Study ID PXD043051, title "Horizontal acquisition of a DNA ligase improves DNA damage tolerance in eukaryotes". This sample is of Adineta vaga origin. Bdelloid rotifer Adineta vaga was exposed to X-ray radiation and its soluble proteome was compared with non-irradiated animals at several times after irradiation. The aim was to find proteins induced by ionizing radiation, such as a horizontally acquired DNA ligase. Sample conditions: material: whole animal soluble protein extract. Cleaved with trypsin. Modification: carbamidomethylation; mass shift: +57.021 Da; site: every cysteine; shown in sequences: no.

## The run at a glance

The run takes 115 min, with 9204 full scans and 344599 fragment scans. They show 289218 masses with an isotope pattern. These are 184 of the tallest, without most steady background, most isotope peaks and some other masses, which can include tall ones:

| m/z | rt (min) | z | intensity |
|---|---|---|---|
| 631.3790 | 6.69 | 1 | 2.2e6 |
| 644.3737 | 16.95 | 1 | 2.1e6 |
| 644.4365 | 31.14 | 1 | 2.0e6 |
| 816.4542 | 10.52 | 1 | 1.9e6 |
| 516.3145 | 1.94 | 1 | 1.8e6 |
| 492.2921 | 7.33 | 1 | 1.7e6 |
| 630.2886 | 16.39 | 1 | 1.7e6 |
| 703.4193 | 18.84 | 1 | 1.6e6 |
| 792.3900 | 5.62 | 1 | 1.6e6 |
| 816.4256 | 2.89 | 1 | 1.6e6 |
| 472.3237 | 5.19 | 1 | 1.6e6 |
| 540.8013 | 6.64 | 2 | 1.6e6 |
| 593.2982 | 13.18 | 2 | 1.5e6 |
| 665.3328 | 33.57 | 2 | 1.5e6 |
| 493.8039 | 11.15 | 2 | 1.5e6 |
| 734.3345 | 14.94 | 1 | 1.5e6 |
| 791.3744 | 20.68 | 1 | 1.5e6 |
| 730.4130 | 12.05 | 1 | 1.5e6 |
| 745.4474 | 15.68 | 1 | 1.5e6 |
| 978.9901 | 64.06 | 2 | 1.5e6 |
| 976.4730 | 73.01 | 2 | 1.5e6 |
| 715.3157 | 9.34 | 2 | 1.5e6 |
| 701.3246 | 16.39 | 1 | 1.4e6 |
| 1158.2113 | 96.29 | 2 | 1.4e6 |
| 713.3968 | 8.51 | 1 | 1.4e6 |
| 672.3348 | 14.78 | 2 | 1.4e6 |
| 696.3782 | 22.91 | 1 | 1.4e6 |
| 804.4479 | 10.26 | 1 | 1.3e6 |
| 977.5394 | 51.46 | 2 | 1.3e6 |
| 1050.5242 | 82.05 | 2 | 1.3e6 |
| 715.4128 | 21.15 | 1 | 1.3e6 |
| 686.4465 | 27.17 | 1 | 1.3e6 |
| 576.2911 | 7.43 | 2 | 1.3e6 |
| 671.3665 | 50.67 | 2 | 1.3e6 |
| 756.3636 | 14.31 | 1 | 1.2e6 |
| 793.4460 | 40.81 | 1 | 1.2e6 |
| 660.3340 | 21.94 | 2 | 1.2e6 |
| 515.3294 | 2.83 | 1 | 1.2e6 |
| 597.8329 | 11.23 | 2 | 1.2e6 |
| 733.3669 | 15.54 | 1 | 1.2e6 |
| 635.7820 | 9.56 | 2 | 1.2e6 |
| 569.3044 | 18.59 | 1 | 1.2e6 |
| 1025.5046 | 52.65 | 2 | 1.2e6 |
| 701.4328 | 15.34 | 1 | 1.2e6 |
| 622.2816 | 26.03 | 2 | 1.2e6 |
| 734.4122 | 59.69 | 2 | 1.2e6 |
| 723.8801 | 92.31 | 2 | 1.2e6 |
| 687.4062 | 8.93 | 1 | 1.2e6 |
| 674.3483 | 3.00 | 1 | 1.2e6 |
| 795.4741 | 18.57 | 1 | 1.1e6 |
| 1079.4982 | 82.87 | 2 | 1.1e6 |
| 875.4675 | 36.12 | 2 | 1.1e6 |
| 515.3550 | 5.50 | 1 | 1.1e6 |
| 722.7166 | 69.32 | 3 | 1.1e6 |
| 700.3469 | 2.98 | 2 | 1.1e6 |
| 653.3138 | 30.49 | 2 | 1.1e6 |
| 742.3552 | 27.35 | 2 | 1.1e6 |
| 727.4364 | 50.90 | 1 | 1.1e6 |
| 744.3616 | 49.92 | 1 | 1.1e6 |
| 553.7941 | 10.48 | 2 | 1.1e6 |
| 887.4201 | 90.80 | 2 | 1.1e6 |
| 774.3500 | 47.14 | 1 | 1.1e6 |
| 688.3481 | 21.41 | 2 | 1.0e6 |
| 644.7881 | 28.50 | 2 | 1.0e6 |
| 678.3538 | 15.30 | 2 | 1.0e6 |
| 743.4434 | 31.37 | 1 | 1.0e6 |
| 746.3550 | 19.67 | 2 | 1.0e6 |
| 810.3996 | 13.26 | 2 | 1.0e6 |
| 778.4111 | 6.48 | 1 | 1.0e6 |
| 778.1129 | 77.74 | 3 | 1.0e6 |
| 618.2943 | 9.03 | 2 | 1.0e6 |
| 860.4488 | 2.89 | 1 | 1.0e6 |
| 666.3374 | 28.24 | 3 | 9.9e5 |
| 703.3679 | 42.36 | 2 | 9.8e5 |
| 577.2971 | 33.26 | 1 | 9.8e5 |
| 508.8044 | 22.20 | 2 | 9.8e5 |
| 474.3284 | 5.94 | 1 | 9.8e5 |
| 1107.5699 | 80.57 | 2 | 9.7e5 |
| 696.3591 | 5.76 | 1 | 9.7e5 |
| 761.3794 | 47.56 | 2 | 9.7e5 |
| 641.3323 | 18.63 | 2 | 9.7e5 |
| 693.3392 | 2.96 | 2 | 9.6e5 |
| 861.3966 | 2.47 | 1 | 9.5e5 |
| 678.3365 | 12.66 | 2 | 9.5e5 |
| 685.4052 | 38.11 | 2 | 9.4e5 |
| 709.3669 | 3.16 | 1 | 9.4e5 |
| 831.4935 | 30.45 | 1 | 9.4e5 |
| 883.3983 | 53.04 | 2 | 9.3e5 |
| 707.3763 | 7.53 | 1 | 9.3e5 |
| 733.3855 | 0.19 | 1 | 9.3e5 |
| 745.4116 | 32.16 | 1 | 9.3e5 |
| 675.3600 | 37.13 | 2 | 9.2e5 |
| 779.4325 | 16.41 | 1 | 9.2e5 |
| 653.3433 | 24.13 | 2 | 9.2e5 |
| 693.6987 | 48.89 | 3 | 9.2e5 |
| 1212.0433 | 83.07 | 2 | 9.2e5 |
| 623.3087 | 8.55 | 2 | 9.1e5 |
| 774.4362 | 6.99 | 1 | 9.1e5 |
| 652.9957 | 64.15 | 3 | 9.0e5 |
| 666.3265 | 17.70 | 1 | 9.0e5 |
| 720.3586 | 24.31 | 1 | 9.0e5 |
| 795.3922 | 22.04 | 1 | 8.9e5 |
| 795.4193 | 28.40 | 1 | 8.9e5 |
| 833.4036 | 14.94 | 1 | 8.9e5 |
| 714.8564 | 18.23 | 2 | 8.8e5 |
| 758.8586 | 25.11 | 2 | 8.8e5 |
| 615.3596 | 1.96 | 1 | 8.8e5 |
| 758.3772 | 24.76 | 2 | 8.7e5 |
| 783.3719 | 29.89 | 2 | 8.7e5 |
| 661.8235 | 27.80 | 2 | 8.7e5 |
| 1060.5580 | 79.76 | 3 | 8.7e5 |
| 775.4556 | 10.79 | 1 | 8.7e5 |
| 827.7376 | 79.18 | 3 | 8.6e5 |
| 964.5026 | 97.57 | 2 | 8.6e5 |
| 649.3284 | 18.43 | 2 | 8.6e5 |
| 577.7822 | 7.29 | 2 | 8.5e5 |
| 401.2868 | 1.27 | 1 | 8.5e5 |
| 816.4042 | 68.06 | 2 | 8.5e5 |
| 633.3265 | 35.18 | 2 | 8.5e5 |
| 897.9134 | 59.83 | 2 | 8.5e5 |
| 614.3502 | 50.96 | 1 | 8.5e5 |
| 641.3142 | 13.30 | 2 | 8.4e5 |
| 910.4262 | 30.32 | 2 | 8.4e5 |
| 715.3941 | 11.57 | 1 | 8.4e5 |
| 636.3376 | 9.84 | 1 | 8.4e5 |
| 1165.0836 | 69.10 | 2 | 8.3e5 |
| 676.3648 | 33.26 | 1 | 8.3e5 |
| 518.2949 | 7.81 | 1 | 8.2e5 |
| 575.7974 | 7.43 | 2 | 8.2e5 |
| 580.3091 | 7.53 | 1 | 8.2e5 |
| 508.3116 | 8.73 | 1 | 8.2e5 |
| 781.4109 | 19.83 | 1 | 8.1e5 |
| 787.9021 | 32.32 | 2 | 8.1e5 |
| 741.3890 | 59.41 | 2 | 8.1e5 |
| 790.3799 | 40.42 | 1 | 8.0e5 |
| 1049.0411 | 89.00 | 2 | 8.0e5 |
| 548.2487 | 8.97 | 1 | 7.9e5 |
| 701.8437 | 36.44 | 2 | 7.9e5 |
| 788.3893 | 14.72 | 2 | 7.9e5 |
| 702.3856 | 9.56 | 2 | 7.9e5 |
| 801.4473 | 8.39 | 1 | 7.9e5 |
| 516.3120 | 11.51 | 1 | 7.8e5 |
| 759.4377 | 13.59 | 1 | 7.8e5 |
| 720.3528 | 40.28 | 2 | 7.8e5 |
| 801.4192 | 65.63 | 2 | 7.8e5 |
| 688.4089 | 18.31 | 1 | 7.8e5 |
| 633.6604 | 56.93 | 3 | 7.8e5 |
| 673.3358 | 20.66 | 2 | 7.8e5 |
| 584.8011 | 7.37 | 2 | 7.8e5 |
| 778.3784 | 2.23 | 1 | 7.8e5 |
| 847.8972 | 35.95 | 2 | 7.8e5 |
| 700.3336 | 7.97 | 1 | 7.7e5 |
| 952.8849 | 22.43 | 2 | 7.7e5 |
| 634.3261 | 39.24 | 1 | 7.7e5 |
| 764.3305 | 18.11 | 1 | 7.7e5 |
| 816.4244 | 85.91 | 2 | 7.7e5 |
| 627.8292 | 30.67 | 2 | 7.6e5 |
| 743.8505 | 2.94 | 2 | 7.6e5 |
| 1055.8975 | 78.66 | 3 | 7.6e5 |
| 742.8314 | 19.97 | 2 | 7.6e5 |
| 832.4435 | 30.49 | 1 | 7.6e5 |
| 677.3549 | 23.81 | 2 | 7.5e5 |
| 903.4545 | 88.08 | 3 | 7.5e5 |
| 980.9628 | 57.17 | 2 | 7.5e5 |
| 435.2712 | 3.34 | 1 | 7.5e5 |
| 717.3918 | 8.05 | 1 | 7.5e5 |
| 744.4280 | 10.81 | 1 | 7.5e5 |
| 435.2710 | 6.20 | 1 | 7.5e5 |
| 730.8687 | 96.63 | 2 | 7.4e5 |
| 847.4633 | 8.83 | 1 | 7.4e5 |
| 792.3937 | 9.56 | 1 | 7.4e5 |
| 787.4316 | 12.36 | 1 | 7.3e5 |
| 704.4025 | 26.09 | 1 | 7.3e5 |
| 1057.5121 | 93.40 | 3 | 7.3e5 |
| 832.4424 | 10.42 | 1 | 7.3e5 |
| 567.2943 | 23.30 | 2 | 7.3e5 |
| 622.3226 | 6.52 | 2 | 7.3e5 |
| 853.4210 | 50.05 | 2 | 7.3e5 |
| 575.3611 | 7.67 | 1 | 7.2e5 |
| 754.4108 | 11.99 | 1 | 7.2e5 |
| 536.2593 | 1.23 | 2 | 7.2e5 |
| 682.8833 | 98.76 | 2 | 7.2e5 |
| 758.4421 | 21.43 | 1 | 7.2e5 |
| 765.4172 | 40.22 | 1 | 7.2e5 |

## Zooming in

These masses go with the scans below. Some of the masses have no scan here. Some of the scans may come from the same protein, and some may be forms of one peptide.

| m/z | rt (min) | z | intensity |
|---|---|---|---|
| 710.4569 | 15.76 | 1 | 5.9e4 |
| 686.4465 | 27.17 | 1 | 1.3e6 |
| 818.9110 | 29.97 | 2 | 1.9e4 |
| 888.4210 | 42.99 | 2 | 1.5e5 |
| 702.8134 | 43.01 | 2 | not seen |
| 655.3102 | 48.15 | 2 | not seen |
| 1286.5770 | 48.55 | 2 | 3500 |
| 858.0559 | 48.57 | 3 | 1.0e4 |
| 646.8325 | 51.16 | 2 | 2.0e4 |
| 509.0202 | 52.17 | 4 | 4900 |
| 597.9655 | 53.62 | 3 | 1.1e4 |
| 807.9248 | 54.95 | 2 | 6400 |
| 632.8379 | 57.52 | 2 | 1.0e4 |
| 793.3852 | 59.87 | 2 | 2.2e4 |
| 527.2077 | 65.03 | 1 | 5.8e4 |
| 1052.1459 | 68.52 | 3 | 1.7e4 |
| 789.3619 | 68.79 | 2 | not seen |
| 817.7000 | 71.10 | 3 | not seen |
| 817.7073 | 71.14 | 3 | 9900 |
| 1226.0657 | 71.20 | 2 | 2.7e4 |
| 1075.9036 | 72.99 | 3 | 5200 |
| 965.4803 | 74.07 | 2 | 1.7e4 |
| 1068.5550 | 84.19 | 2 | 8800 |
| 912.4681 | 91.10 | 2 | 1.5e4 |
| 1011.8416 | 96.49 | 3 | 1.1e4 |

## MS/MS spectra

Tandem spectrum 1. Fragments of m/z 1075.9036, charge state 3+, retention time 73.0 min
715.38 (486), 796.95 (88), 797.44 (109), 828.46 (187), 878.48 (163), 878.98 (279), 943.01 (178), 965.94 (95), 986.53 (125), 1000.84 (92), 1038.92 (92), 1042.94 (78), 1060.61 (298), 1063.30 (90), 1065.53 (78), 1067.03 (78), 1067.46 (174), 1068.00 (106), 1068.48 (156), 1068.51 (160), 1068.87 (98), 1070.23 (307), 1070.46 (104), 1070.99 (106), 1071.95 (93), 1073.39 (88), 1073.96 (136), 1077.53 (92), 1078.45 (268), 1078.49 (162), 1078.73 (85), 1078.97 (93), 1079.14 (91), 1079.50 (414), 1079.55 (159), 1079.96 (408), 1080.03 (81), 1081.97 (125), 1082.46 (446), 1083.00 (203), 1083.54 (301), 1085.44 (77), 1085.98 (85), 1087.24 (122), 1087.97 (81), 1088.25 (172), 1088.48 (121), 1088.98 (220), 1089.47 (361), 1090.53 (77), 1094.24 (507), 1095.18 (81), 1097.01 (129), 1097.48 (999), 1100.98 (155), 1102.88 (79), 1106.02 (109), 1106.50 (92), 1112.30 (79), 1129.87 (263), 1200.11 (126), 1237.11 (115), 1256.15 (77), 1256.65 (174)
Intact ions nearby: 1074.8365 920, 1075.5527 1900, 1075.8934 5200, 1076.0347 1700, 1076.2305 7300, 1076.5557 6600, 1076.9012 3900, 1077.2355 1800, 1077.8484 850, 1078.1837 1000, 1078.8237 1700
Putative peptide: LLVAIQDGHIPANLHYKSPNTDIPGLTDGR
ID confidence: 60%
Assignments: 715.38 -> y7, 796.95 -> b15++, 797.44 -> b15++ M+1, 828.46 -> y8, 878.48 -> b16++, 878.98 -> b16++ M+1, 1060.61 -> b10, 1070.23 -> precursor-NH3+++, 1083.54 -> y20++, 1200.11 -> y22-NH3++, 1237.11 -> y23++

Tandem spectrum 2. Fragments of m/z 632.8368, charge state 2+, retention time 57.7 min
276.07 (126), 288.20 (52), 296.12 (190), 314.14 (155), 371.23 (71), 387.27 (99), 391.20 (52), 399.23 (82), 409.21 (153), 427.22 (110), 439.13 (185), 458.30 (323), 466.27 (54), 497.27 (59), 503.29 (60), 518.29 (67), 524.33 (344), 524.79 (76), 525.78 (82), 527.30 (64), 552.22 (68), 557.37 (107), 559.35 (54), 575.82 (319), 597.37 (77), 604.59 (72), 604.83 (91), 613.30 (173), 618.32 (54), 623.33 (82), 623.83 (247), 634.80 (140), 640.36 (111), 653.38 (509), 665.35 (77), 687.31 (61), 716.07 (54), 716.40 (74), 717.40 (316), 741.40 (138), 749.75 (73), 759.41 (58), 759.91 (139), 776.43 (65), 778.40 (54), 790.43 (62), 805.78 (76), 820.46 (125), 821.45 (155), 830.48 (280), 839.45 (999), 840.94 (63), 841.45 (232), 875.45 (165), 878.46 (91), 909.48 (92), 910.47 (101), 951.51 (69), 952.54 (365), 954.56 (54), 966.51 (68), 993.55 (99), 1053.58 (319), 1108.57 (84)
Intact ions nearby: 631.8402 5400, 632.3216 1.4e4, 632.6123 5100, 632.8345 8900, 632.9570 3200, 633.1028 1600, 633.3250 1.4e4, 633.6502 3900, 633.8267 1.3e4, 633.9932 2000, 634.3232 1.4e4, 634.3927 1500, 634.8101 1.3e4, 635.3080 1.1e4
Putative peptide: QSVENFVAELK via the M+1 peak
ID confidence: 60%
Assignments: 371.23 -> y3-H2O, 524.79 -> y9++, 559.35 -> y5, 623.33 -> precursor-H2O++, 623.83 -> precursor-NH3++, 687.31 -> b6-H2O, 820.46 -> y7, 821.45 -> y7 M+1

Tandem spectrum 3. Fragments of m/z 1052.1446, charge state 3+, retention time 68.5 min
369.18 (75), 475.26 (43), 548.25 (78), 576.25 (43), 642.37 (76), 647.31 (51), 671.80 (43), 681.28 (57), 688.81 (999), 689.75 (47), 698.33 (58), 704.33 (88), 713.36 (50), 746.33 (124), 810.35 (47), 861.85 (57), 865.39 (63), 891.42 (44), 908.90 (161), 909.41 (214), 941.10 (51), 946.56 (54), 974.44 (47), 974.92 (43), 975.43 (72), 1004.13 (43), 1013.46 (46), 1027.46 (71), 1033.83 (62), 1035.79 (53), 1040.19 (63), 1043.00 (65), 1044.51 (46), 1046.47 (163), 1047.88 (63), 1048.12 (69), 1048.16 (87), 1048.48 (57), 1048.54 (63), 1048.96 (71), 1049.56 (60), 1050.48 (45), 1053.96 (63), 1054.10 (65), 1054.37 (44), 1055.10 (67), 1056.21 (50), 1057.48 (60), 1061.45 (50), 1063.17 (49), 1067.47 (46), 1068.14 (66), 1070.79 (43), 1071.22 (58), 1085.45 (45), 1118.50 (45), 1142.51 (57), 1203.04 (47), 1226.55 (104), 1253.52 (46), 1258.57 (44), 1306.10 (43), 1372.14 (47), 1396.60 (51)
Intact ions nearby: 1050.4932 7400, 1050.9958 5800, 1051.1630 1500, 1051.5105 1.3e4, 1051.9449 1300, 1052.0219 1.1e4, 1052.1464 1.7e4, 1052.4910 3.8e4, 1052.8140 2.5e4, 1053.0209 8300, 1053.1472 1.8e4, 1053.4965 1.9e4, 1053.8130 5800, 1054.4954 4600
Putative peptide: FGEQNKNEIFMPIDDPHGYIQCAM[+15.9949]NR[+14.0157]
ID confidence: 35%
Assignments: 548.25 -> a5, 576.25 -> b5, 681.28 -> y5, 688.81 -> y11++, 704.33 -> b6, 746.33 -> y12++, 908.90 -> y15++, 909.41 -> y15++ M+1, 941.10 -> y23+++, 974.44 -> y16++, 1046.47 -> precursor-NH3+++, 1142.51 -> y9

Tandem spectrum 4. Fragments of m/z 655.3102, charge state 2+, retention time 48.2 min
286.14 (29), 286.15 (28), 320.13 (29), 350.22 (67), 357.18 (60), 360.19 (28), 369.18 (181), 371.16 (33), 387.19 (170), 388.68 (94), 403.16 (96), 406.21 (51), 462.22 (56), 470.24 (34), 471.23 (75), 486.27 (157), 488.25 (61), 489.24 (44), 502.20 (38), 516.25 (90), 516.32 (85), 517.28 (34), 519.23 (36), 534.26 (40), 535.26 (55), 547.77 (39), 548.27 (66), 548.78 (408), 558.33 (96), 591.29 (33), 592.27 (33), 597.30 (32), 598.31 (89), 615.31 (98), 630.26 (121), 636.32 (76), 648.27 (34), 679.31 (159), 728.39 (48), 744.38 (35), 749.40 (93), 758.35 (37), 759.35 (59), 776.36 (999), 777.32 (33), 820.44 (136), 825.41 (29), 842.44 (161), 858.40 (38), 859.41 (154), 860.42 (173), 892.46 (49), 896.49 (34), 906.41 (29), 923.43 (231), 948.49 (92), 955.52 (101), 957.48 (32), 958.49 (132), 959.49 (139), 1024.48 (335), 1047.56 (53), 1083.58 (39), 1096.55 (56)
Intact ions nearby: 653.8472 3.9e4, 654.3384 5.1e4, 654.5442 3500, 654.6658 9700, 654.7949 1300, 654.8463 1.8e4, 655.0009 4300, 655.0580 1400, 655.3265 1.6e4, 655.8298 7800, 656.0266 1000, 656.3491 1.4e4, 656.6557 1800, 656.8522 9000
Putative peptide: DGITFPSGEMQK
ID confidence: 99%
Assignments: 286.14 -> b3, 369.18 -> b4-H2O, 371.16 -> internal PSGE, 387.19 -> b4, 388.68 -> y7++, 406.21 -> y3, 462.22 -> y8++, 502.20 -> internal PSGEM, 516.25 -> b5-H2O, 534.26 -> b5, 535.26 -> y4, 592.27 -> y5, 630.26 -> internal PSGEMQ, 679.31 -> y6, 758.35 -> y7-H2O, 759.35 -> y7-NH3, 776.36 -> y7, 906.41 -> y8-NH3, 923.43 -> y8, 1024.48 -> y9

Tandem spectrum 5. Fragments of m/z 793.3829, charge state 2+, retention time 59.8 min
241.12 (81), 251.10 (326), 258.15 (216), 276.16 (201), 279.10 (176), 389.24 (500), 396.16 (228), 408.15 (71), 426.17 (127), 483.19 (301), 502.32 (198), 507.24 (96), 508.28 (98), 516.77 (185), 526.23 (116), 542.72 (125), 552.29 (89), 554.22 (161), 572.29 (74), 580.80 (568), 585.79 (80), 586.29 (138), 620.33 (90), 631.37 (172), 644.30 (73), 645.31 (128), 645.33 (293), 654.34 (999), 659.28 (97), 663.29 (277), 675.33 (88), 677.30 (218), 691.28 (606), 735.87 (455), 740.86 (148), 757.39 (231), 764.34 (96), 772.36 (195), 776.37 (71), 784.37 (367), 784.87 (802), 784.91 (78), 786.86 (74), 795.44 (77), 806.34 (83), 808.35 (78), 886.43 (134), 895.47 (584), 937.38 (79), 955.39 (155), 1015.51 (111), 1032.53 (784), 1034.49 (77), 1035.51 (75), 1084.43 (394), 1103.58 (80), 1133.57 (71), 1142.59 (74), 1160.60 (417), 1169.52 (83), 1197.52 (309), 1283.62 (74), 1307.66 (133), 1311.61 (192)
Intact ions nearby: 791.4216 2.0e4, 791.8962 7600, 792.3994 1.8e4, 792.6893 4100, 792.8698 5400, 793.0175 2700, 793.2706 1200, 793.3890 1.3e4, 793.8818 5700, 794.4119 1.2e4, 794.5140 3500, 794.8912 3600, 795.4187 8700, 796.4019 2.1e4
Putative peptide: unassigned

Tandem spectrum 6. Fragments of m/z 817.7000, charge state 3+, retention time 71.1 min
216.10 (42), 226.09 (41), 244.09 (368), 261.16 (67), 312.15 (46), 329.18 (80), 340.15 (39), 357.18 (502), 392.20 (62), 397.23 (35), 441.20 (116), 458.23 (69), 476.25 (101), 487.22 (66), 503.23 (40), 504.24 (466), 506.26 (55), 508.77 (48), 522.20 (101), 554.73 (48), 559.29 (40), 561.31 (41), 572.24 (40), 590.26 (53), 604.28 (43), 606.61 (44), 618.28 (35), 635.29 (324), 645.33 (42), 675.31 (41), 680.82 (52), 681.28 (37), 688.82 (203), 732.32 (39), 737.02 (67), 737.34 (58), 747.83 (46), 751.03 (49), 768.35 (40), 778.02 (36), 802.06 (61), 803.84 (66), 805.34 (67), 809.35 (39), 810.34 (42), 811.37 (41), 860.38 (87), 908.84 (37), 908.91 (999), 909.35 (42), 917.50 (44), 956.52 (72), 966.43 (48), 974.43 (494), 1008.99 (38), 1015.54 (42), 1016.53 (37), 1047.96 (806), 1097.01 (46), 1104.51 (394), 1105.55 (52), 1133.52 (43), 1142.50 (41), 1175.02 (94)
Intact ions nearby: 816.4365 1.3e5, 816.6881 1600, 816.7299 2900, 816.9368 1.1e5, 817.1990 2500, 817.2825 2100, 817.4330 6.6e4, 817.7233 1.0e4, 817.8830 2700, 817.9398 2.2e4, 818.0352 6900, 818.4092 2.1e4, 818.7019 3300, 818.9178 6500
Putative peptide: NEIFMPIDDPHGYIQCAM[+15.9949]NR[+14.0157]
ID confidence: 85%
Assignments: 216.10 -> a2, 244.09 -> b2, 261.16 -> internal IF, 329.18 -> a3, 340.15 -> b3-NH3, 357.18 -> b3, 441.20 -> internal PIDD, 476.25 -> a4, 487.22 -> b4-NH3, 504.24 -> b4, 635.29 -> b5, 681.28 -> y5, 688.82 -> y11++, 732.32 -> b6, 803.84 -> y13++, 809.35 -> y6, 860.38 -> y14++, 908.91 -> y15++, 974.43 -> y16++, 1047.96 -> y17++, 1104.51 -> y18++, 1142.50 -> y9

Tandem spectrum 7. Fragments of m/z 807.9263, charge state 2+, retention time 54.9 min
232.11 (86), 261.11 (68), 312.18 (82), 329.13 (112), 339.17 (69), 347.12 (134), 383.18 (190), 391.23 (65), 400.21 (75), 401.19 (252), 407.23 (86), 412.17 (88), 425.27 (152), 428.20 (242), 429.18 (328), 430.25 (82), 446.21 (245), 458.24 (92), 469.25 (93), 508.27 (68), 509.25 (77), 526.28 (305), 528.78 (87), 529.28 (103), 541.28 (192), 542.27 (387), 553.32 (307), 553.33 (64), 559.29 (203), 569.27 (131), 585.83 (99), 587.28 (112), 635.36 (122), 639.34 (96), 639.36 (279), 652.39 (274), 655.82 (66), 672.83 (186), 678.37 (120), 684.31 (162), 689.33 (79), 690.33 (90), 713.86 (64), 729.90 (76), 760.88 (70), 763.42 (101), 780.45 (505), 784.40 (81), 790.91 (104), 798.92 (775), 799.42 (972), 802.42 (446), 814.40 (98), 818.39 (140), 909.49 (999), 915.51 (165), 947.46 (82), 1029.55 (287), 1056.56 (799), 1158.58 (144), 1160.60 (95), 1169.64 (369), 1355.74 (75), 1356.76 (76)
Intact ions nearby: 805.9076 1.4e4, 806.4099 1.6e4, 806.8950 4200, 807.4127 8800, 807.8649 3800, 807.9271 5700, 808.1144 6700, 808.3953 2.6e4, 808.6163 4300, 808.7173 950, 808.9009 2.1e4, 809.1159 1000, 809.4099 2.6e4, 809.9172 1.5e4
Putative peptide: QMSVLFEQVQIHR
ID confidence: 99%
Assignments: 232.11 -> a2, 312.18 -> y2, 329.13 -> b3-H2O, 425.27 -> y3, 428.20 -> b4-H2O, 429.18 -> b4-NH3, 446.21 -> b4, 528.78 -> y8++, 529.28 -> y8++ M+1, 541.28 -> b5-H2O, 542.27 -> b5-NH3, 553.32 -> y4, 559.29 -> b5, 635.36 -> y5-NH3, 652.39 -> y5, 678.37 -> y11++, 689.33 -> b6-NH3, 763.42 -> y6-NH3, 780.45 -> y6, 798.92 -> precursor-H2O++, 799.42 -> precursor-NH3++, 909.49 -> y7, 1056.56 -> y8, 1169.64 -> y9, 1355.74 -> y11

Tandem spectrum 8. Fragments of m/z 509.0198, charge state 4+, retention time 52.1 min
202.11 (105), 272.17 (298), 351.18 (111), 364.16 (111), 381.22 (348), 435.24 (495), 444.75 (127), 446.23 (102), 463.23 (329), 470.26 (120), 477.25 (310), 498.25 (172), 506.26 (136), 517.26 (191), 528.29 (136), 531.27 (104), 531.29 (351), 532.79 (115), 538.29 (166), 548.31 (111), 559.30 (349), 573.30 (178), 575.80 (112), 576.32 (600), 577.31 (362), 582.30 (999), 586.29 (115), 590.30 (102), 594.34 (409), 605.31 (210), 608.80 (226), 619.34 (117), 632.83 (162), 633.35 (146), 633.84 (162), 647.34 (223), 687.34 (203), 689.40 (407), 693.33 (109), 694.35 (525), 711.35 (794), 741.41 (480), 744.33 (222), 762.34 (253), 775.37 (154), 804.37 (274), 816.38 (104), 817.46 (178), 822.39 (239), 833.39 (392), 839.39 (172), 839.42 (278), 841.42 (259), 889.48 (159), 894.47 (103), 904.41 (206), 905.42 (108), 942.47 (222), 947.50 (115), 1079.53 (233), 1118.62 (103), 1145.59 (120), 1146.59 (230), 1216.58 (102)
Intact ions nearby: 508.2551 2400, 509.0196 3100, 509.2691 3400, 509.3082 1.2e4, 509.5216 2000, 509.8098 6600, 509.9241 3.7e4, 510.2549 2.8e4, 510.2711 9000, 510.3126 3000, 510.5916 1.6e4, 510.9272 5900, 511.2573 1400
Putative peptide: LKEVDRFDAAFFNVHPK
ID confidence: 90%
Assignments: 381.22 -> y3, 444.75 -> b7++, 573.30 -> b10++, 577.31 -> y5-NH3, 594.34 -> y5, 741.41 -> y6, 1145.59 -> b10

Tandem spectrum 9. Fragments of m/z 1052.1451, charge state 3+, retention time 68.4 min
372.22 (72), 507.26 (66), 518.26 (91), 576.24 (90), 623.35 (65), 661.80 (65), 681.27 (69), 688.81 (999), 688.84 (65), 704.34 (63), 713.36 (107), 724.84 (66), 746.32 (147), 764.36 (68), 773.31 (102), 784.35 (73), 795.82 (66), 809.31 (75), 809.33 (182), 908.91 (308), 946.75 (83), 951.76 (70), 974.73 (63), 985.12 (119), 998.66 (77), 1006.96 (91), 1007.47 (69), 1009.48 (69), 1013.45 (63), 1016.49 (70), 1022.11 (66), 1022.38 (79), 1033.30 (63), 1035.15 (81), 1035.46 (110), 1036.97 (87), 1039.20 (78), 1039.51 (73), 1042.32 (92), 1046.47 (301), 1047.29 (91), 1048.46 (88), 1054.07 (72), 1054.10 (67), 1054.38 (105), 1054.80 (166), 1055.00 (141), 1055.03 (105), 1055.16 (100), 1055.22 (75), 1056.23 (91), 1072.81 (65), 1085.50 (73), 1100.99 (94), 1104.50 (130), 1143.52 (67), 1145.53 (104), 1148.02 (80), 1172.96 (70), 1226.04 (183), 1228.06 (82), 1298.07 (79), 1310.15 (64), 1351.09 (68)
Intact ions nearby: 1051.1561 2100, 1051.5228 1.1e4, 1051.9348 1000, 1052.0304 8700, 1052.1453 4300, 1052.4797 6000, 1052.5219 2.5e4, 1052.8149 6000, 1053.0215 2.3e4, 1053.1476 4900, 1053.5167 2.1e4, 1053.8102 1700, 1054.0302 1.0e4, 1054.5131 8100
Putative peptide: FGEQNKNEIFMPIDDPHGYIQCAM[+15.9949]NR[+14.0157]
ID confidence: 40%
Assignments: 576.24 -> b5, 681.27 -> y5, 688.81 -> y11++, 704.34 -> b6, 746.32 -> y12++, 809.33 -> y6, 908.91 -> y15++, 1006.96 -> b17++, 1035.46 -> b18++, 1046.47 -> precursor-NH3+++, 1085.50 -> y8, 1104.50 -> y18++, 1226.04 -> y20++

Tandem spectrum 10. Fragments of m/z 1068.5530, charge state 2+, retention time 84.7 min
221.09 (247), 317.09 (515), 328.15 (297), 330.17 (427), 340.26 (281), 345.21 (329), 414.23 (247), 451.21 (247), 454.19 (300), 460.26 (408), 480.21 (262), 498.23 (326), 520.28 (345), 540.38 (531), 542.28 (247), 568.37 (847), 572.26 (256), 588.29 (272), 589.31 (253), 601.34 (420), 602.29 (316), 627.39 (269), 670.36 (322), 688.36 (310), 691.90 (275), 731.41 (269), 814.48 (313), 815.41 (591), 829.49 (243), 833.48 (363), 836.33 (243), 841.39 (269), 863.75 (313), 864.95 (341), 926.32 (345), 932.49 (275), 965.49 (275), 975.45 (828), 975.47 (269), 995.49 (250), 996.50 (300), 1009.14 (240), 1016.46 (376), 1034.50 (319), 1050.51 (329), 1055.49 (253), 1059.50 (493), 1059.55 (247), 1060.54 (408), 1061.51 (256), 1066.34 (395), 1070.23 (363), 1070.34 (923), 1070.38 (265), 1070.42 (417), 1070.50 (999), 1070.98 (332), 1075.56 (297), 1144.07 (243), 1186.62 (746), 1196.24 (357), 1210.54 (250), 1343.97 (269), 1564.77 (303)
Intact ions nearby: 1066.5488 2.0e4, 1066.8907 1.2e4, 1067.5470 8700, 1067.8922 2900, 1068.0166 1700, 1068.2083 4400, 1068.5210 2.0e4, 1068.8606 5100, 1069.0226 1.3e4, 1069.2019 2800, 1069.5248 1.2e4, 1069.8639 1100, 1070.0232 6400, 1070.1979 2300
Putative peptide: LLLEVTYESICDAGINPTK
ID confidence: 45%
Assignments: 340.26 -> b3, 345.21 -> y3, 568.37 -> b5, 588.29 -> y11++, 814.48 -> b7-H2O, 815.41 -> y8, 975.45 -> y9, 1059.55 -> precursor-H2O++, 1564.77 -> b14

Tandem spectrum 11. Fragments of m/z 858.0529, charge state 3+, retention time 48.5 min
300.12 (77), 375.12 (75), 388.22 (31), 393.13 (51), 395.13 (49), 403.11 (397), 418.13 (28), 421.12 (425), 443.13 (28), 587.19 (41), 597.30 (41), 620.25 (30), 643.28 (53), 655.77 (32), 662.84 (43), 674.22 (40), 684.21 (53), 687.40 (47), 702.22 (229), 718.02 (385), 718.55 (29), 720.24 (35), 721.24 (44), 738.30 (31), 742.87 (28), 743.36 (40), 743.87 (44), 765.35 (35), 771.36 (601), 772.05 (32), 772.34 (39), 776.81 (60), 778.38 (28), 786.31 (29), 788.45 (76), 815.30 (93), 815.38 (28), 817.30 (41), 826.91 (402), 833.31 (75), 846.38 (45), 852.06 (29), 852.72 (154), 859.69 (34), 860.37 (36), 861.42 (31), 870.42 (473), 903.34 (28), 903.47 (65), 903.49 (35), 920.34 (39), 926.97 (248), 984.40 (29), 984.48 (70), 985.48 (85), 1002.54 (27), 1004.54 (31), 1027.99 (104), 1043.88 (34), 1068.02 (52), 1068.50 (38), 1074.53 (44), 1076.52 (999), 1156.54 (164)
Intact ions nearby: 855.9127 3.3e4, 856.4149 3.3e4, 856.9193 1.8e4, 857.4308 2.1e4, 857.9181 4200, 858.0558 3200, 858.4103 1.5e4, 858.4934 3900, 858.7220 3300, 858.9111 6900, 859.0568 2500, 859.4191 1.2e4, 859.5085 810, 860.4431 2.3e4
Putative peptide: EMCPSDISPACHNAVDTVTVSGPK
ID confidence: 99%
Assignments: 388.22 -> y4, 393.13 -> a3, 403.11 -> b3-H2O, 421.12 -> b3, 587.19 -> b5-H2O, 662.84 -> y13++, 687.40 -> y7, 702.22 -> b6-H2O, 718.02 -> y21+++, 720.24 -> b6, 742.87 -> y14++, 771.36 -> y22+++, 776.81 -> b14-H2O++, 778.38 -> y15++, 788.45 -> y8, 815.30 -> b7-H2O, 826.91 -> y16++, 833.31 -> b7, 852.06 -> precursor-H2O+++, 861.42 -> y17-H2O++, 870.42 -> y17++, 903.47 -> y9, 920.34 -> b8, 926.97 -> y18++, 984.40 -> b18-NH3++, 984.48 -> y19++, 1002.54 -> y10, 1027.99 -> y20++, 1068.02 -> y21-NH3++, 1076.52 -> y21++, 1156.54 -> y22++

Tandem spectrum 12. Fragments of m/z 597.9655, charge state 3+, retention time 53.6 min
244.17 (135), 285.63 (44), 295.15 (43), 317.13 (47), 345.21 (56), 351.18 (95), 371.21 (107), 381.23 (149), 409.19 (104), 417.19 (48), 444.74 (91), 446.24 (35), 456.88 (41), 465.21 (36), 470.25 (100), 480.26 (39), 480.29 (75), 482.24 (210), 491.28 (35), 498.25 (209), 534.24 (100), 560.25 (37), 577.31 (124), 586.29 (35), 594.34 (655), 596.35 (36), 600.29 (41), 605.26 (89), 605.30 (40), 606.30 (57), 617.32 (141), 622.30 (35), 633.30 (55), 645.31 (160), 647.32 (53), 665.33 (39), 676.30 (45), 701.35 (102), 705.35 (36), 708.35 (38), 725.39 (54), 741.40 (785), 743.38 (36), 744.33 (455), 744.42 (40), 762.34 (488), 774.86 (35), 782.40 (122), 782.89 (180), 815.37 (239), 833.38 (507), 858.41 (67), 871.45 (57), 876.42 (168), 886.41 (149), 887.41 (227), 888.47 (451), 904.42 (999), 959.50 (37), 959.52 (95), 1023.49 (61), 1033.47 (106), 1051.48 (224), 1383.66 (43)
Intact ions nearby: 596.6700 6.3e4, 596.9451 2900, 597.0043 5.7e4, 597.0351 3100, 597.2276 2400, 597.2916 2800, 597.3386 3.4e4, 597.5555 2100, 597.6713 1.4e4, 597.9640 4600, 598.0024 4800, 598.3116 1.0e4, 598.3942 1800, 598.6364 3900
Against scan 8, this peptide measures about 241.18 Da lighter. The peaks in common include scan 8's y3, y5 and y6. Shifted by that mass: scan 8's b10 to 904.42 (b8 here).
Putative peptide: EVDRFDAAFFNVHPK
ID confidence: 99%
Assignments: 244.17 -> y2, 295.15 -> internal FF, 351.18 -> internal NVH, 371.21 -> y6++, 381.23 -> y3, 409.19 -> internal FFN, 417.19 -> b7++, 444.74 -> y7++, 480.26 -> y8++, 480.29 -> y4, 482.24 -> b4-H2O, 498.25 -> internal FNVH, 534.24 -> internal DRFD, 577.31 -> y5-NH3, 594.34 -> y5, 647.32 -> b5, 741.40 -> y6, 744.33 -> b6-H2O, 762.34 -> b6, 774.86 -> b13++, 782.40 -> y13++, 782.89 -> y13++ M+1, 815.37 -> b7-H2O, 833.38 -> b7, 871.45 -> y7-NH3, 876.42 -> a8, 886.41 -> b8-H2O, 888.47 -> y7, 904.42 -> b8, 959.50 -> y8, 1023.49 -> a9, 1033.47 -> b9-H2O, 1051.48 -> b9

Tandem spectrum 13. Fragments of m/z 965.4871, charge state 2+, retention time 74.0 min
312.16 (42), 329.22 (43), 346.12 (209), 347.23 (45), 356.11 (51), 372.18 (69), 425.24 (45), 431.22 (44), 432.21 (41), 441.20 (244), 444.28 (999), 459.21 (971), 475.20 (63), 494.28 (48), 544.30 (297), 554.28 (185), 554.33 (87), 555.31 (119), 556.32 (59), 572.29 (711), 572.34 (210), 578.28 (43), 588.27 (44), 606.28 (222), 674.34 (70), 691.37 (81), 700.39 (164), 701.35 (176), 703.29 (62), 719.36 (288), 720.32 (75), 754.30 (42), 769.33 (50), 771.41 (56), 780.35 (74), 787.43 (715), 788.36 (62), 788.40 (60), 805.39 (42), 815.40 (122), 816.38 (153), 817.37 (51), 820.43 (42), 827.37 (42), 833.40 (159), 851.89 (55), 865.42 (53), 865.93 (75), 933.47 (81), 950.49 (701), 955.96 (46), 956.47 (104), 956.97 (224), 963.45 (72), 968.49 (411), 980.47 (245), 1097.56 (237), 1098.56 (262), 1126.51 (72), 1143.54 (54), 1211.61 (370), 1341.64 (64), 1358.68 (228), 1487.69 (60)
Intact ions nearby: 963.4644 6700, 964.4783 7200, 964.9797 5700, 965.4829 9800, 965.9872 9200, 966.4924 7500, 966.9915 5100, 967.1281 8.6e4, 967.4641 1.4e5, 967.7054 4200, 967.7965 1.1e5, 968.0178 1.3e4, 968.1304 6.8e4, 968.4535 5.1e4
Putative peptide: LSEEIFNFYSQQPSIK
ID confidence: 99%
Assignments: 312.16 -> b3-H2O, 329.22 -> y3-H2O, 346.12 -> internal SEE, 431.22 -> a4, 441.20 -> b4-H2O, 444.28 -> y4, 459.21 -> b4, 544.30 -> a5, 554.28 -> b5-H2O, 554.33 -> y5-H2O, 555.31 -> y5-NH3, 572.29 -> b5, 572.34 -> y5, 691.37 -> a6, 700.39 -> y6, 701.35 -> b6-H2O, 719.36 -> b6, 787.43 -> y7, 815.40 -> b7-H2O, 816.38 -> b7-NH3, 833.40 -> b7, 865.42 -> y14++, 865.93 -> y14++ M+1, 933.47 -> y8-NH3, 950.49 -> y8, 956.47 -> precursor-H2O++, 956.97 -> precursor-NH3++, 963.45 -> b8-NH3, 980.47 -> b8, 1097.56 -> y9, 1098.56 -> y9 M+1, 1126.51 -> b9-NH3, 1143.54 -> b9, 1211.61 -> y10, 1341.64 -> y11-NH3, 1358.68 -> y11

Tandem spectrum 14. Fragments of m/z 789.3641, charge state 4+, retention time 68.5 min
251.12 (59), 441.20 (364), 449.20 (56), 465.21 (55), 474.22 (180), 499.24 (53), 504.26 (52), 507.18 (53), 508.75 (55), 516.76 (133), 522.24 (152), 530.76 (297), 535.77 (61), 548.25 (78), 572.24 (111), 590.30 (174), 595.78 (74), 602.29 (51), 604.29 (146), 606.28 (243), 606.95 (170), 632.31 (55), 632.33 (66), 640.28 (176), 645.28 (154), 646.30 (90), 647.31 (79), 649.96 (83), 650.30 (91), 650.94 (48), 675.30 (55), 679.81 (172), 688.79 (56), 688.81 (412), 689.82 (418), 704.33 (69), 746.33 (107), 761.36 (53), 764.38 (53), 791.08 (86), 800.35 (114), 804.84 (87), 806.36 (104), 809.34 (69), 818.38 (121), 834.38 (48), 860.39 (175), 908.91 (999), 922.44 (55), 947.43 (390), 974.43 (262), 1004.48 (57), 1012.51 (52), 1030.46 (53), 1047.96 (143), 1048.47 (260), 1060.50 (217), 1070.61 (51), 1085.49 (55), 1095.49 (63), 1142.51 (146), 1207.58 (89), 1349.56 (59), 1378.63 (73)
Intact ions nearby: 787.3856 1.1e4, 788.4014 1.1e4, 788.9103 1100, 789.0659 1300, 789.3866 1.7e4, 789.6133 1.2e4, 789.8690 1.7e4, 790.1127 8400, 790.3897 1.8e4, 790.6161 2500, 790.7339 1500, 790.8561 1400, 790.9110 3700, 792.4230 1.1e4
Against scan 6, this peptide measures about 703.35 Da heavier. Shared peaks include that scan's y6, y9, y11++, y14++, y15++, y16++ and y17++. Shifted by that mass: that scan's b2 to 947.43 (b8 here), b4 to 1207.58 (b10 here).
Putative peptide: FGEQNKNEIFMPIDDPHGYIQCAM[+15.9949]NR[+14.0157]
ID confidence: 85%
Assignments: 441.20 -> internal PIDD, 465.21 -> b8-H2O++, 474.22 -> b8++, 522.24 -> b9-NH3++, 530.76 -> b9++, 595.78 -> b10-NH3++, 604.29 -> b10++, 606.28 -> y15+++, 640.28 -> y10++, 649.96 -> y16+++, 688.81 -> y11++, 704.33 -> b6, 746.33 -> y12++, 800.35 -> b7-H2O, 809.34 -> y6, 818.38 -> b7, 860.39 -> y14++, 908.91 -> y15++, 922.44 -> y7, 947.43 -> b8, 974.43 -> y16++, 1047.96 -> y17++, 1048.47 -> y17++ M+1, 1060.50 -> b9, 1085.49 -> y8, 1095.49 -> y18-H2O++, 1142.51 -> y9, 1207.58 -> b10

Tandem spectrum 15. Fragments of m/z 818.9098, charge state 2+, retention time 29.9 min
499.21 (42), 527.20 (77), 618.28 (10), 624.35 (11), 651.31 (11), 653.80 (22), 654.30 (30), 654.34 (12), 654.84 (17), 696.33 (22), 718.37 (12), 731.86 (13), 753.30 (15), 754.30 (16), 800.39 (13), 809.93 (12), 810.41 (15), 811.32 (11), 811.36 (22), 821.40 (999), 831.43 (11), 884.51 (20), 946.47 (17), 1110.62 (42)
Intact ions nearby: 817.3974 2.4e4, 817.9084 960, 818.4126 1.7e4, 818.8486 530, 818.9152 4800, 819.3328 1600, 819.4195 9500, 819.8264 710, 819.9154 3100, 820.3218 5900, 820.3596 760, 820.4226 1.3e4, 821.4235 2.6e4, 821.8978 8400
Putative peptide: SNMGHPEPASGVAALAK
ID confidence: 90%
Assignments: 499.21 -> a5, 527.20 -> b5, 618.28 -> b13++, 624.35 -> y13++, 653.80 -> b14++, 654.30 -> b14++ M+1, 718.37 -> y15++, 753.30 -> b7, 810.41 -> precursor-NH3++, 884.51 -> y10, 1110.62 -> y12

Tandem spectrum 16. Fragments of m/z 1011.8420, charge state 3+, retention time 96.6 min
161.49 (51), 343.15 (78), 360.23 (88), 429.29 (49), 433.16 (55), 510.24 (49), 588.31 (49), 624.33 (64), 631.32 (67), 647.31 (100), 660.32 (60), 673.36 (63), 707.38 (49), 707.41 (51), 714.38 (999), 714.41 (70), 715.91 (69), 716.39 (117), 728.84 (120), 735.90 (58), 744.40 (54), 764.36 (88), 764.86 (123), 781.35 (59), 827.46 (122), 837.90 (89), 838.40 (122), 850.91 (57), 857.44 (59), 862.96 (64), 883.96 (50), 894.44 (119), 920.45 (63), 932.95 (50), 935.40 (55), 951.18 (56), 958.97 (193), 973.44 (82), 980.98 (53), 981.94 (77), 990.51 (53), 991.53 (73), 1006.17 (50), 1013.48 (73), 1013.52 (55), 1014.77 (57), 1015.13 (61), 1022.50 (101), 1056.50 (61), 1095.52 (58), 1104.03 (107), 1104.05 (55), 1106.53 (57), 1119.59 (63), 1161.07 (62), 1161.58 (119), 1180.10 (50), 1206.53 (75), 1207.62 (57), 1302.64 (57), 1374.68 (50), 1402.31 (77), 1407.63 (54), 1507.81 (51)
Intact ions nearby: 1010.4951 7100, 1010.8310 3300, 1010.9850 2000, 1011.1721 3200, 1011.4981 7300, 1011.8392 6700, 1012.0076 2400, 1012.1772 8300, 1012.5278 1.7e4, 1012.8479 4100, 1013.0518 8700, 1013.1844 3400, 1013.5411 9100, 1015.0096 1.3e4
Putative peptide: FNEPNHAEAAVLYAFLQQYIPNLDQK
ID confidence: 90%
Assignments: 647.31 -> b12++, 714.38 -> y6, 728.84 -> b13++, 764.36 -> b14++, 764.86 -> b14++ M+1, 827.46 -> y7, 837.90 -> b15++, 838.40 -> b15++ M+1, 894.44 -> b16++, 1022.50 -> b18++, 1095.52 -> b19-NH3++, 1104.03 -> b19++

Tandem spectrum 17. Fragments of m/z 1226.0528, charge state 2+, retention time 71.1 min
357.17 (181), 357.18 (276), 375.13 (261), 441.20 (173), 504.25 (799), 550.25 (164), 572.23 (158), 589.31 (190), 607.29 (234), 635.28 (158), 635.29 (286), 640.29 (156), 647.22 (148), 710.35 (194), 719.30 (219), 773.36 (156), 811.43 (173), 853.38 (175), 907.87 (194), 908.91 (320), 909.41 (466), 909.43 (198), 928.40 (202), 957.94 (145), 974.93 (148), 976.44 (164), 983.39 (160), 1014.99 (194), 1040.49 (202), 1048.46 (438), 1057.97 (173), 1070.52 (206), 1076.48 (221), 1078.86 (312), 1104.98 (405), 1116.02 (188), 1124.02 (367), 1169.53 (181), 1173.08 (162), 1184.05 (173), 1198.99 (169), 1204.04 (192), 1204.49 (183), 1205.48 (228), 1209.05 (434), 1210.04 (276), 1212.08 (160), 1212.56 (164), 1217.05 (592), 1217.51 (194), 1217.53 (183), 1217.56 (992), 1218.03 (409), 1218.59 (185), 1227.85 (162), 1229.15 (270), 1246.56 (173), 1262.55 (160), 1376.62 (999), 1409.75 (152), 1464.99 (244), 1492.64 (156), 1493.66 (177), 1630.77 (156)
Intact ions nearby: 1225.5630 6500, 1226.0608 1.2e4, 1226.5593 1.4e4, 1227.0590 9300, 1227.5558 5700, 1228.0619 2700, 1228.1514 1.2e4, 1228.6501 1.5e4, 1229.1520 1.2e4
Same neutral mass and time as scan 6, whose b3, b4, b5 and y15++ recur. So it is probably the same peptide, although on its own this scan gives no match.
Putative peptide: no peptide assigned

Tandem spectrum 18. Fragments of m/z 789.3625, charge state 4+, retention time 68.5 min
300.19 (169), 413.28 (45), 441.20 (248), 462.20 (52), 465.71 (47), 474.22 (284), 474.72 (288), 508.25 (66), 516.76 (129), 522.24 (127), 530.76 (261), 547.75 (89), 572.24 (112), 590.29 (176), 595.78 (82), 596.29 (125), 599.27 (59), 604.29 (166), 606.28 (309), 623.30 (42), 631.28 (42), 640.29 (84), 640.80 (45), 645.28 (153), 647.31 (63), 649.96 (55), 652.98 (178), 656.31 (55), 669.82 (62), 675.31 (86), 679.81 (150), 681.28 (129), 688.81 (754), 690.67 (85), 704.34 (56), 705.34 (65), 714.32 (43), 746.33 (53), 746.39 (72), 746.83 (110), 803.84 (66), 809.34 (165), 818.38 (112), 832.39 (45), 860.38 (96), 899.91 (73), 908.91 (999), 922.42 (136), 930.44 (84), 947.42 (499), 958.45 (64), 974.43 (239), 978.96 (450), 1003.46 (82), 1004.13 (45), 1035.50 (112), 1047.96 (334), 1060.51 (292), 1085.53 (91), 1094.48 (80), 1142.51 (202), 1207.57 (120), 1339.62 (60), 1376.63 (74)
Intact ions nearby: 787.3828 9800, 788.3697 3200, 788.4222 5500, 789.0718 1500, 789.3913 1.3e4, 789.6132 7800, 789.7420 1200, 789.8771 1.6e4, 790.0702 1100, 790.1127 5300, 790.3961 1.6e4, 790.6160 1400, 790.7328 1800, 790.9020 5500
The same precursor as scan 14 and at about the same time. Recurring here: scan 14's y11++, y12++, y14++, y15++, y15+++, y16++, y16+++ and y17++.
Putative peptide: FGEQNKNEIFMPIDDPHGYIQCAM[+15.9949]NR[+14.0157]
ID confidence: 85%
Assignments: 441.20 -> internal PIDD, 462.20 -> b4, 465.71 -> b8-NH3++, 474.22 -> b8++, 474.72 -> b8++ M+1, 522.24 -> b9-NH3++, 530.76 -> b9++, 595.78 -> b10-NH3++, 604.29 -> b10++, 606.28 -> y15+++, 640.29 -> y10++, 649.96 -> y16+++, 669.82 -> b11++, 675.31 -> internal PIDDPH, 681.28 -> y5, 688.81 -> y11++, 704.34 -> b6, 746.33 -> y12++, 803.84 -> y13++, 809.34 -> y6, 818.38 -> b7, 832.39 -> b14++, 860.38 -> y14++, 899.91 -> y15-H2O++, 908.91 -> y15++, 922.42 -> y7, 947.42 -> b8, 974.43 -> y16++, 1047.96 -> y17++, 1060.51 -> b9, 1142.51 -> y9, 1207.57 -> b10, 1376.63 -> y11

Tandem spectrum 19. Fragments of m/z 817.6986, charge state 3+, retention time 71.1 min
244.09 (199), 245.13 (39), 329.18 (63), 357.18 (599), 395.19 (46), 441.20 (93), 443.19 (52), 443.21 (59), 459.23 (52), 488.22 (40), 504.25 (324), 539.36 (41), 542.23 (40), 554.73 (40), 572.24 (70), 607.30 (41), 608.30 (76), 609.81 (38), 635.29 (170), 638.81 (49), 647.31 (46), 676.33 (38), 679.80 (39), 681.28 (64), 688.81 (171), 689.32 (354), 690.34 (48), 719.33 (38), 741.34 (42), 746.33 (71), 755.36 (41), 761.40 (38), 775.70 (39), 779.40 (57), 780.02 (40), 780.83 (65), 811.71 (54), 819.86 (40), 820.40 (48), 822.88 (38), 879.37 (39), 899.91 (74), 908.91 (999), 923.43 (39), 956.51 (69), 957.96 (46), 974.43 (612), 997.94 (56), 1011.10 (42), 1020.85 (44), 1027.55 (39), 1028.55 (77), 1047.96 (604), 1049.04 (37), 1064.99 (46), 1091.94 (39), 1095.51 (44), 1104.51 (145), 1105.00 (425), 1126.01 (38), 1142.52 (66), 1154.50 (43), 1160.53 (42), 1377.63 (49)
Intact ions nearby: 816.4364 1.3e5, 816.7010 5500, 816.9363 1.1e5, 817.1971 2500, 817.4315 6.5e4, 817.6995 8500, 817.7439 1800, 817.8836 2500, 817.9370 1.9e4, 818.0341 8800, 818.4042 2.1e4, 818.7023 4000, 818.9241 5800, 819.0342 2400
Putative peptide: NEIFMPIDDPHGYIQCAM[+15.9949]NR[+14.0157]
ID confidence: 40%
Assignments: 244.09 -> b2, 329.18 -> a3, 357.18 -> b3, 441.20 -> internal PIDD, 504.25 -> b4, 635.29 -> b5, 681.28 -> y5, 688.81 -> y11++, 746.33 -> y12++, 811.71 -> precursor-H2O+++, 899.91 -> y15-H2O++, 908.91 -> y15++, 974.43 -> y16++, 1047.96 -> y17++, 1095.51 -> y18-H2O++, 1104.51 -> y18++, 1142.52 -> y9, 1160.53 -> y19-NH3++

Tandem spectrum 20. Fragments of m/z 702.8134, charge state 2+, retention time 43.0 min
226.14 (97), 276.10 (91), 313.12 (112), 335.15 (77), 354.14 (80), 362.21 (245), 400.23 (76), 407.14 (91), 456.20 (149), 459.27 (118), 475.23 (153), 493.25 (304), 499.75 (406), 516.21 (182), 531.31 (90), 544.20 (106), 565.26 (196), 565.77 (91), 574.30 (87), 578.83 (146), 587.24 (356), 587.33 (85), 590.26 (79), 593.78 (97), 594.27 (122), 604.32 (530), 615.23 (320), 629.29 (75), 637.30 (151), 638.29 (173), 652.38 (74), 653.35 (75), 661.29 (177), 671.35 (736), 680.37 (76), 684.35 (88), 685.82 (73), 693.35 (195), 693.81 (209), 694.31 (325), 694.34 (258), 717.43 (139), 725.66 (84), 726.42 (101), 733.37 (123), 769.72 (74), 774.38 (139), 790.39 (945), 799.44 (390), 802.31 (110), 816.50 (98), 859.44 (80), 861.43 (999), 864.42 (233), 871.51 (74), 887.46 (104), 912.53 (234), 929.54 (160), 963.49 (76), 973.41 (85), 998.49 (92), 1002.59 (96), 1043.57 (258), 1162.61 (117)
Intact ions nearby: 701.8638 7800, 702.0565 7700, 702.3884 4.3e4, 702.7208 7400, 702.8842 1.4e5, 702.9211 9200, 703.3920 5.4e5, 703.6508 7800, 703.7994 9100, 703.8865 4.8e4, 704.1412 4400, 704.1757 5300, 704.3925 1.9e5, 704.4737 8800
Putative peptide: MSGMHAGEGLVCR
ID confidence: 99%
Assignments: 276.10 -> b3, 335.15 -> y2, 407.14 -> b4, 499.75 -> y9++, 544.20 -> b5, 565.26 -> y10++, 587.24 -> a6, 593.78 -> y11++, 604.32 -> y5, 615.23 -> b6, 637.30 -> y12++, 693.81 -> precursor-H2O++, 694.31 -> precursor-NH3++, 733.37 -> y6, 790.39 -> y7, 861.43 -> y8, 998.49 -> y9

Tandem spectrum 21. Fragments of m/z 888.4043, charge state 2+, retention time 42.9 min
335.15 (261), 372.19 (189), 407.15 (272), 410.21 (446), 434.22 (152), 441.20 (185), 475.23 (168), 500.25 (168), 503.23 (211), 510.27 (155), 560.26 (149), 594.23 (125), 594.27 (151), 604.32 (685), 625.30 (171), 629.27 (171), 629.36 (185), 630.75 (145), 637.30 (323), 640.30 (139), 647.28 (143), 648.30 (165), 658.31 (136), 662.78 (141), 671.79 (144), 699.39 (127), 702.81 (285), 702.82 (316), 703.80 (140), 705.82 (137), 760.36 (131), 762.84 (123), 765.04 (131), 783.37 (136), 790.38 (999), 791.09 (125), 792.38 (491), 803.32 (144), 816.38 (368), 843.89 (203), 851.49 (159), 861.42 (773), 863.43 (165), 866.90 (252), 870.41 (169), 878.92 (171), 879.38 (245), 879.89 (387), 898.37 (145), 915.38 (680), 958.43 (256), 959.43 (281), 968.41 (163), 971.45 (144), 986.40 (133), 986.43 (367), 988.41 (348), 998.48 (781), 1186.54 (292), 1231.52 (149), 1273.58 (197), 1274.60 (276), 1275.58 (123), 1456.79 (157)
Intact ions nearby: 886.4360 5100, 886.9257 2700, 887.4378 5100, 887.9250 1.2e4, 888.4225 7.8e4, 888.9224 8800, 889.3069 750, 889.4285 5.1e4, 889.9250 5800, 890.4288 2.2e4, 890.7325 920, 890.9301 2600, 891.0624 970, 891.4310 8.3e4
Compared with scan 20, this peptide measures about 371.18 Da heavier. Recurring here: that scan's y2, y5, y7, y8, y9 and y12++. Shifted by that mass: scan 20's b3 to 647.28 (b8 here), b5 to 915.38 (b10 here), b6 to 986.43 (b11 here).
Putative peptide: SGGGIMSGMHAGEGLVCR
ID confidence: 99%
Assignments: 335.15 -> y2, 372.19 -> b5, 434.22 -> y3, 475.23 -> a6, 503.23 -> b6, 604.32 -> y5, 629.27 -> b8-H2O, 637.30 -> y12++, 647.28 -> b8, 662.78 -> b15-H2O++, 671.79 -> b15++, 702.81 -> y13++, 790.38 -> y7, 816.38 -> y16++, 861.42 -> y8, 879.38 -> precursor-H2O++, 879.89 -> precursor-NH3++, 915.38 -> b10, 958.43 -> a11, 959.43 -> a11 M+1, 968.41 -> b11-H2O, 986.43 -> b11, 998.48 -> y9, 1186.54 -> y11, 1273.58 -> y12

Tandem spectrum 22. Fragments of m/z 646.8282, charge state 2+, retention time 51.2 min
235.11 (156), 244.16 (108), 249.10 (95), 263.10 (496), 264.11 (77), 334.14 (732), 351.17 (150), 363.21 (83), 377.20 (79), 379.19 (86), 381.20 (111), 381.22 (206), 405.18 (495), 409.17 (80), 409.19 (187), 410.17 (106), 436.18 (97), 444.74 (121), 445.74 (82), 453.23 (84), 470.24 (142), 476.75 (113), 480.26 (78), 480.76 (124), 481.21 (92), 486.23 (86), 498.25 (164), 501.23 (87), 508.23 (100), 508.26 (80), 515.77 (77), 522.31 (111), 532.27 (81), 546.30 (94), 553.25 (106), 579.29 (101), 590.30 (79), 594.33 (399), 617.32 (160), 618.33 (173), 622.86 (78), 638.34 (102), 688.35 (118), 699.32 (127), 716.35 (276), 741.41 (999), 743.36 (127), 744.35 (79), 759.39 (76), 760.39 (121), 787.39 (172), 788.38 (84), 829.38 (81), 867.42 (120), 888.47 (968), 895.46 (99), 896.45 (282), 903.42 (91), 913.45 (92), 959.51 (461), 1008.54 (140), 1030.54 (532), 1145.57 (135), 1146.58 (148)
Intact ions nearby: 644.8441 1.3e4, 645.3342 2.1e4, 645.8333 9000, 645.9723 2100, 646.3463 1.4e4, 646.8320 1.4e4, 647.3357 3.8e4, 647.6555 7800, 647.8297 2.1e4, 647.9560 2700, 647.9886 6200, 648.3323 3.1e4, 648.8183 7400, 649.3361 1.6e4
Against scan 12, the neutral mass is about 499.23 Da lighter. Recurring here: scan 12's y2, y3, y5, y6, y7, y7++, y8 and y8++. Moved by the same mass: that scan's b6 to 263.10 (b2 here), b7 to 334.14 (b3 here), b8 to 405.18 (b4 here).
Putative peptide: FDAAFFNVHPK
ID confidence: 99%
Assignments: 235.11 -> a2, 244.16 -> y2, 263.10 -> b2, 334.14 -> b3, 363.21 -> y3-H2O, 381.22 -> y3, 405.18 -> b4, 409.19 -> internal FFN, 444.74 -> y7++, 480.26 -> y8++, 508.26 -> internal FFNV, 515.77 -> y9++, 594.33 -> y5, 699.32 -> b6, 741.41 -> y6, 888.47 -> y7, 959.51 -> y8, 1030.54 -> y9, 1145.57 -> y10, 1146.58 -> y10 M+1

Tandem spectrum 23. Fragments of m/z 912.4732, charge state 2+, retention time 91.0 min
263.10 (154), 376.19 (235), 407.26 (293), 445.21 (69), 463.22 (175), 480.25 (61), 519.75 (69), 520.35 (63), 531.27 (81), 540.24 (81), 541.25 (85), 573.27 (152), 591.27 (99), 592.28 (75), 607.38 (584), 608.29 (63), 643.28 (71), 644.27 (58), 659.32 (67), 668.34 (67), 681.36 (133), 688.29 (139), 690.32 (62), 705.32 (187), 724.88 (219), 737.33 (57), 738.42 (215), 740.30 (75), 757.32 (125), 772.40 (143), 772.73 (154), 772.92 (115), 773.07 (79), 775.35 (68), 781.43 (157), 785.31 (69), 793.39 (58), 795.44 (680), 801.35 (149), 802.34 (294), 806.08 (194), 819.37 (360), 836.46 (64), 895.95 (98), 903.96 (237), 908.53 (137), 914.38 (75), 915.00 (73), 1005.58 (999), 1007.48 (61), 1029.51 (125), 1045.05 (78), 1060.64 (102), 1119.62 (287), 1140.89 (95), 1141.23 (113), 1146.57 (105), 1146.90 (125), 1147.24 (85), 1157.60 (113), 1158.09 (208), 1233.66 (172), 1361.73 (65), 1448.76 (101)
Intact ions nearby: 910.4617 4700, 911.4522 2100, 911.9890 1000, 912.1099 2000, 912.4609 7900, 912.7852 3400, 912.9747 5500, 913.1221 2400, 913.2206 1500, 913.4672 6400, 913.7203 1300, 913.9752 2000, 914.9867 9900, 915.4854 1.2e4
Putative peptide: FDLSQNNPLGMSIFLK
ID confidence: 99%
Assignments: 263.10 -> b2, 376.19 -> b3, 407.26 -> y3, 445.21 -> b4-H2O, 463.22 -> b4, 520.35 -> y4, 573.27 -> b5-H2O, 591.27 -> b5, 607.38 -> y5, 681.36 -> y12++, 688.29 -> b6-NH3, 705.32 -> b6, 724.88 -> y13++, 738.42 -> y6, 772.92 -> y14-NH3++, 781.43 -> y14++, 795.44 -> y7, 801.35 -> b7-H2O, 802.34 -> b7-NH3, 819.37 -> b7, 903.96 -> precursor-NH3++, 908.53 -> y8, 1005.58 -> y9, 1029.51 -> b9, 1119.62 -> y10, 1233.66 -> y11, 1361.73 -> y12, 1448.76 -> y13

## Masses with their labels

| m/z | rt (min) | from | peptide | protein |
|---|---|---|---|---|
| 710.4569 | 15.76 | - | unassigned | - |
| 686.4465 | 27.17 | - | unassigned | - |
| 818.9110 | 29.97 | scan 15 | SNMGHPEPASGVAALAK | Fatty acid synthase (A0A815WVP6) |
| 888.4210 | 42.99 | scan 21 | SGGGIMSGMHAGEGLVCR | Altered inheritance of mitochondria protein 24, mitochondrial (A0A816FY83) |
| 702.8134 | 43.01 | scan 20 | MSGMHAGEGLVCR | Altered inheritance of mitochondria protein 24, mitochondrial (A0A816FY83) |
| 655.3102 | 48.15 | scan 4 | DGITFPSGEMQK | Fatty acid synthase (A0A815WVP6) |
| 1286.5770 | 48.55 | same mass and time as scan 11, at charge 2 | EMCPSDISPACHNAVDTVTVSGPK | a variant or close relative of Fatty acid synthase (A0A815WVP6) |
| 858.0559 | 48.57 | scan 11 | EMCPSDISPACHNAVDTVTVSGPK | a variant or close relative of Fatty acid synthase (A0A815WVP6) |
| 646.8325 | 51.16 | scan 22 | FDAAFFNVHPK | Fatty acid synthase (A0A815WVP6) |
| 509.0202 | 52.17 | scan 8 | LKEVDRFDAAFFNVHPK | Fatty acid synthase (A0A815WVP6) |
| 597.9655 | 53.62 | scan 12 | EVDRFDAAFFNVHPK | Fatty acid synthase (A0A815WVP6) |
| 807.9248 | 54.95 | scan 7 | QMSVLFEQVQIHR | a variant or close relative of Fatty acid synthase (A0A815WVP6) |
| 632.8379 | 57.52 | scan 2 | QSVENFVAELK via the M+1 peak (uncertain) | a variant or close relative of Fatty acid synthase (A0A815WVP6), if the peptide is right |
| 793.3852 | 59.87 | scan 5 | unassigned | - |
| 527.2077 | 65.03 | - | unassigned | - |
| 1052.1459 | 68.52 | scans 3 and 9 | FGEQNKNEIFMPIDDPHGYIQCAM[+15.9949]NR[+14.0157] (only a guess) | Uricase (A0A815DFJ3), if the peptide is right |
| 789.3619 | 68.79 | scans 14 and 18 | FGEQNKNEIFMPIDDPHGYIQCAM[+15.9949]NR[+14.0157] | Uricase (A0A815DFJ3) |
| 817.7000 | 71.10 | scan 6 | NEIFMPIDDPHGYIQCAM[+15.9949]NR[+14.0157] | Uricase (A0A815DFJ3) |
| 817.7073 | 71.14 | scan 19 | NEIFMPIDDPHGYIQCAM[+15.9949]NR[+14.0157] (only a guess) | Uricase (A0A815DFJ3), if the peptide is right |
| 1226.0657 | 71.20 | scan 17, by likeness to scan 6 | NEIFMPIDDPHGYIQCAM[+15.9949]NR[+14.0157] | Uricase (A0A815DFJ3) |
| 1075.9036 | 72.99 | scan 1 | LLVAIQDGHIPANLHYKSPNTDIPGLTDGR (uncertain) | Fatty acid synthase (A0A815WVP6) (or a close relative), if the peptide is right |
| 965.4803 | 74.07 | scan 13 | LSEEIFNFYSQQPSIK | a variant or close relative of Fatty acid synthase (A0A815WVP6) |
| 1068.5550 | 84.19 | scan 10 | LLLEVTYESICDAGINPTK (only a guess) | Fatty acid synthase (A0A815WVP6), if the peptide is right |
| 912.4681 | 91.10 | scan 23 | FDLSQNNPLGMSIFLK | a variant or close relative of Fatty acid synthase (A0A815WVP6) |
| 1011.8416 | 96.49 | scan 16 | FNEPNHAEAAVLYAFLQQYIPNLDQK | a variant or close relative of Fatty acid synthase (A0A815WVP6) |

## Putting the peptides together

- Scans 4, 7, 8, 11, 12, 13, 15, 16, 22 and 23: 10 peptides of Fatty acid synthase (XAT740_LOCUS42574, A0A815WVP6, Adineta ricciae) or of its close relatives. Scans 1, 2 and 10 may belong here too.
- Scans 6, 14 and 18: 2 peptides of Uricase (JYZ213_LOCUS32270, A0A815DFJ3, Adineta steineri). These scans cover residues 259-284 of its 297 residues. Scans 3, 9 and 19 may belong here too.
- Scans 20 and 21: 2 peptides of Altered inheritance of mitochondria protein 24, mitochondrial (XAT740_LOCUS58021, A0A816FY83, Adineta ricciae). These scans cover residues 192-209 of its 237 residues.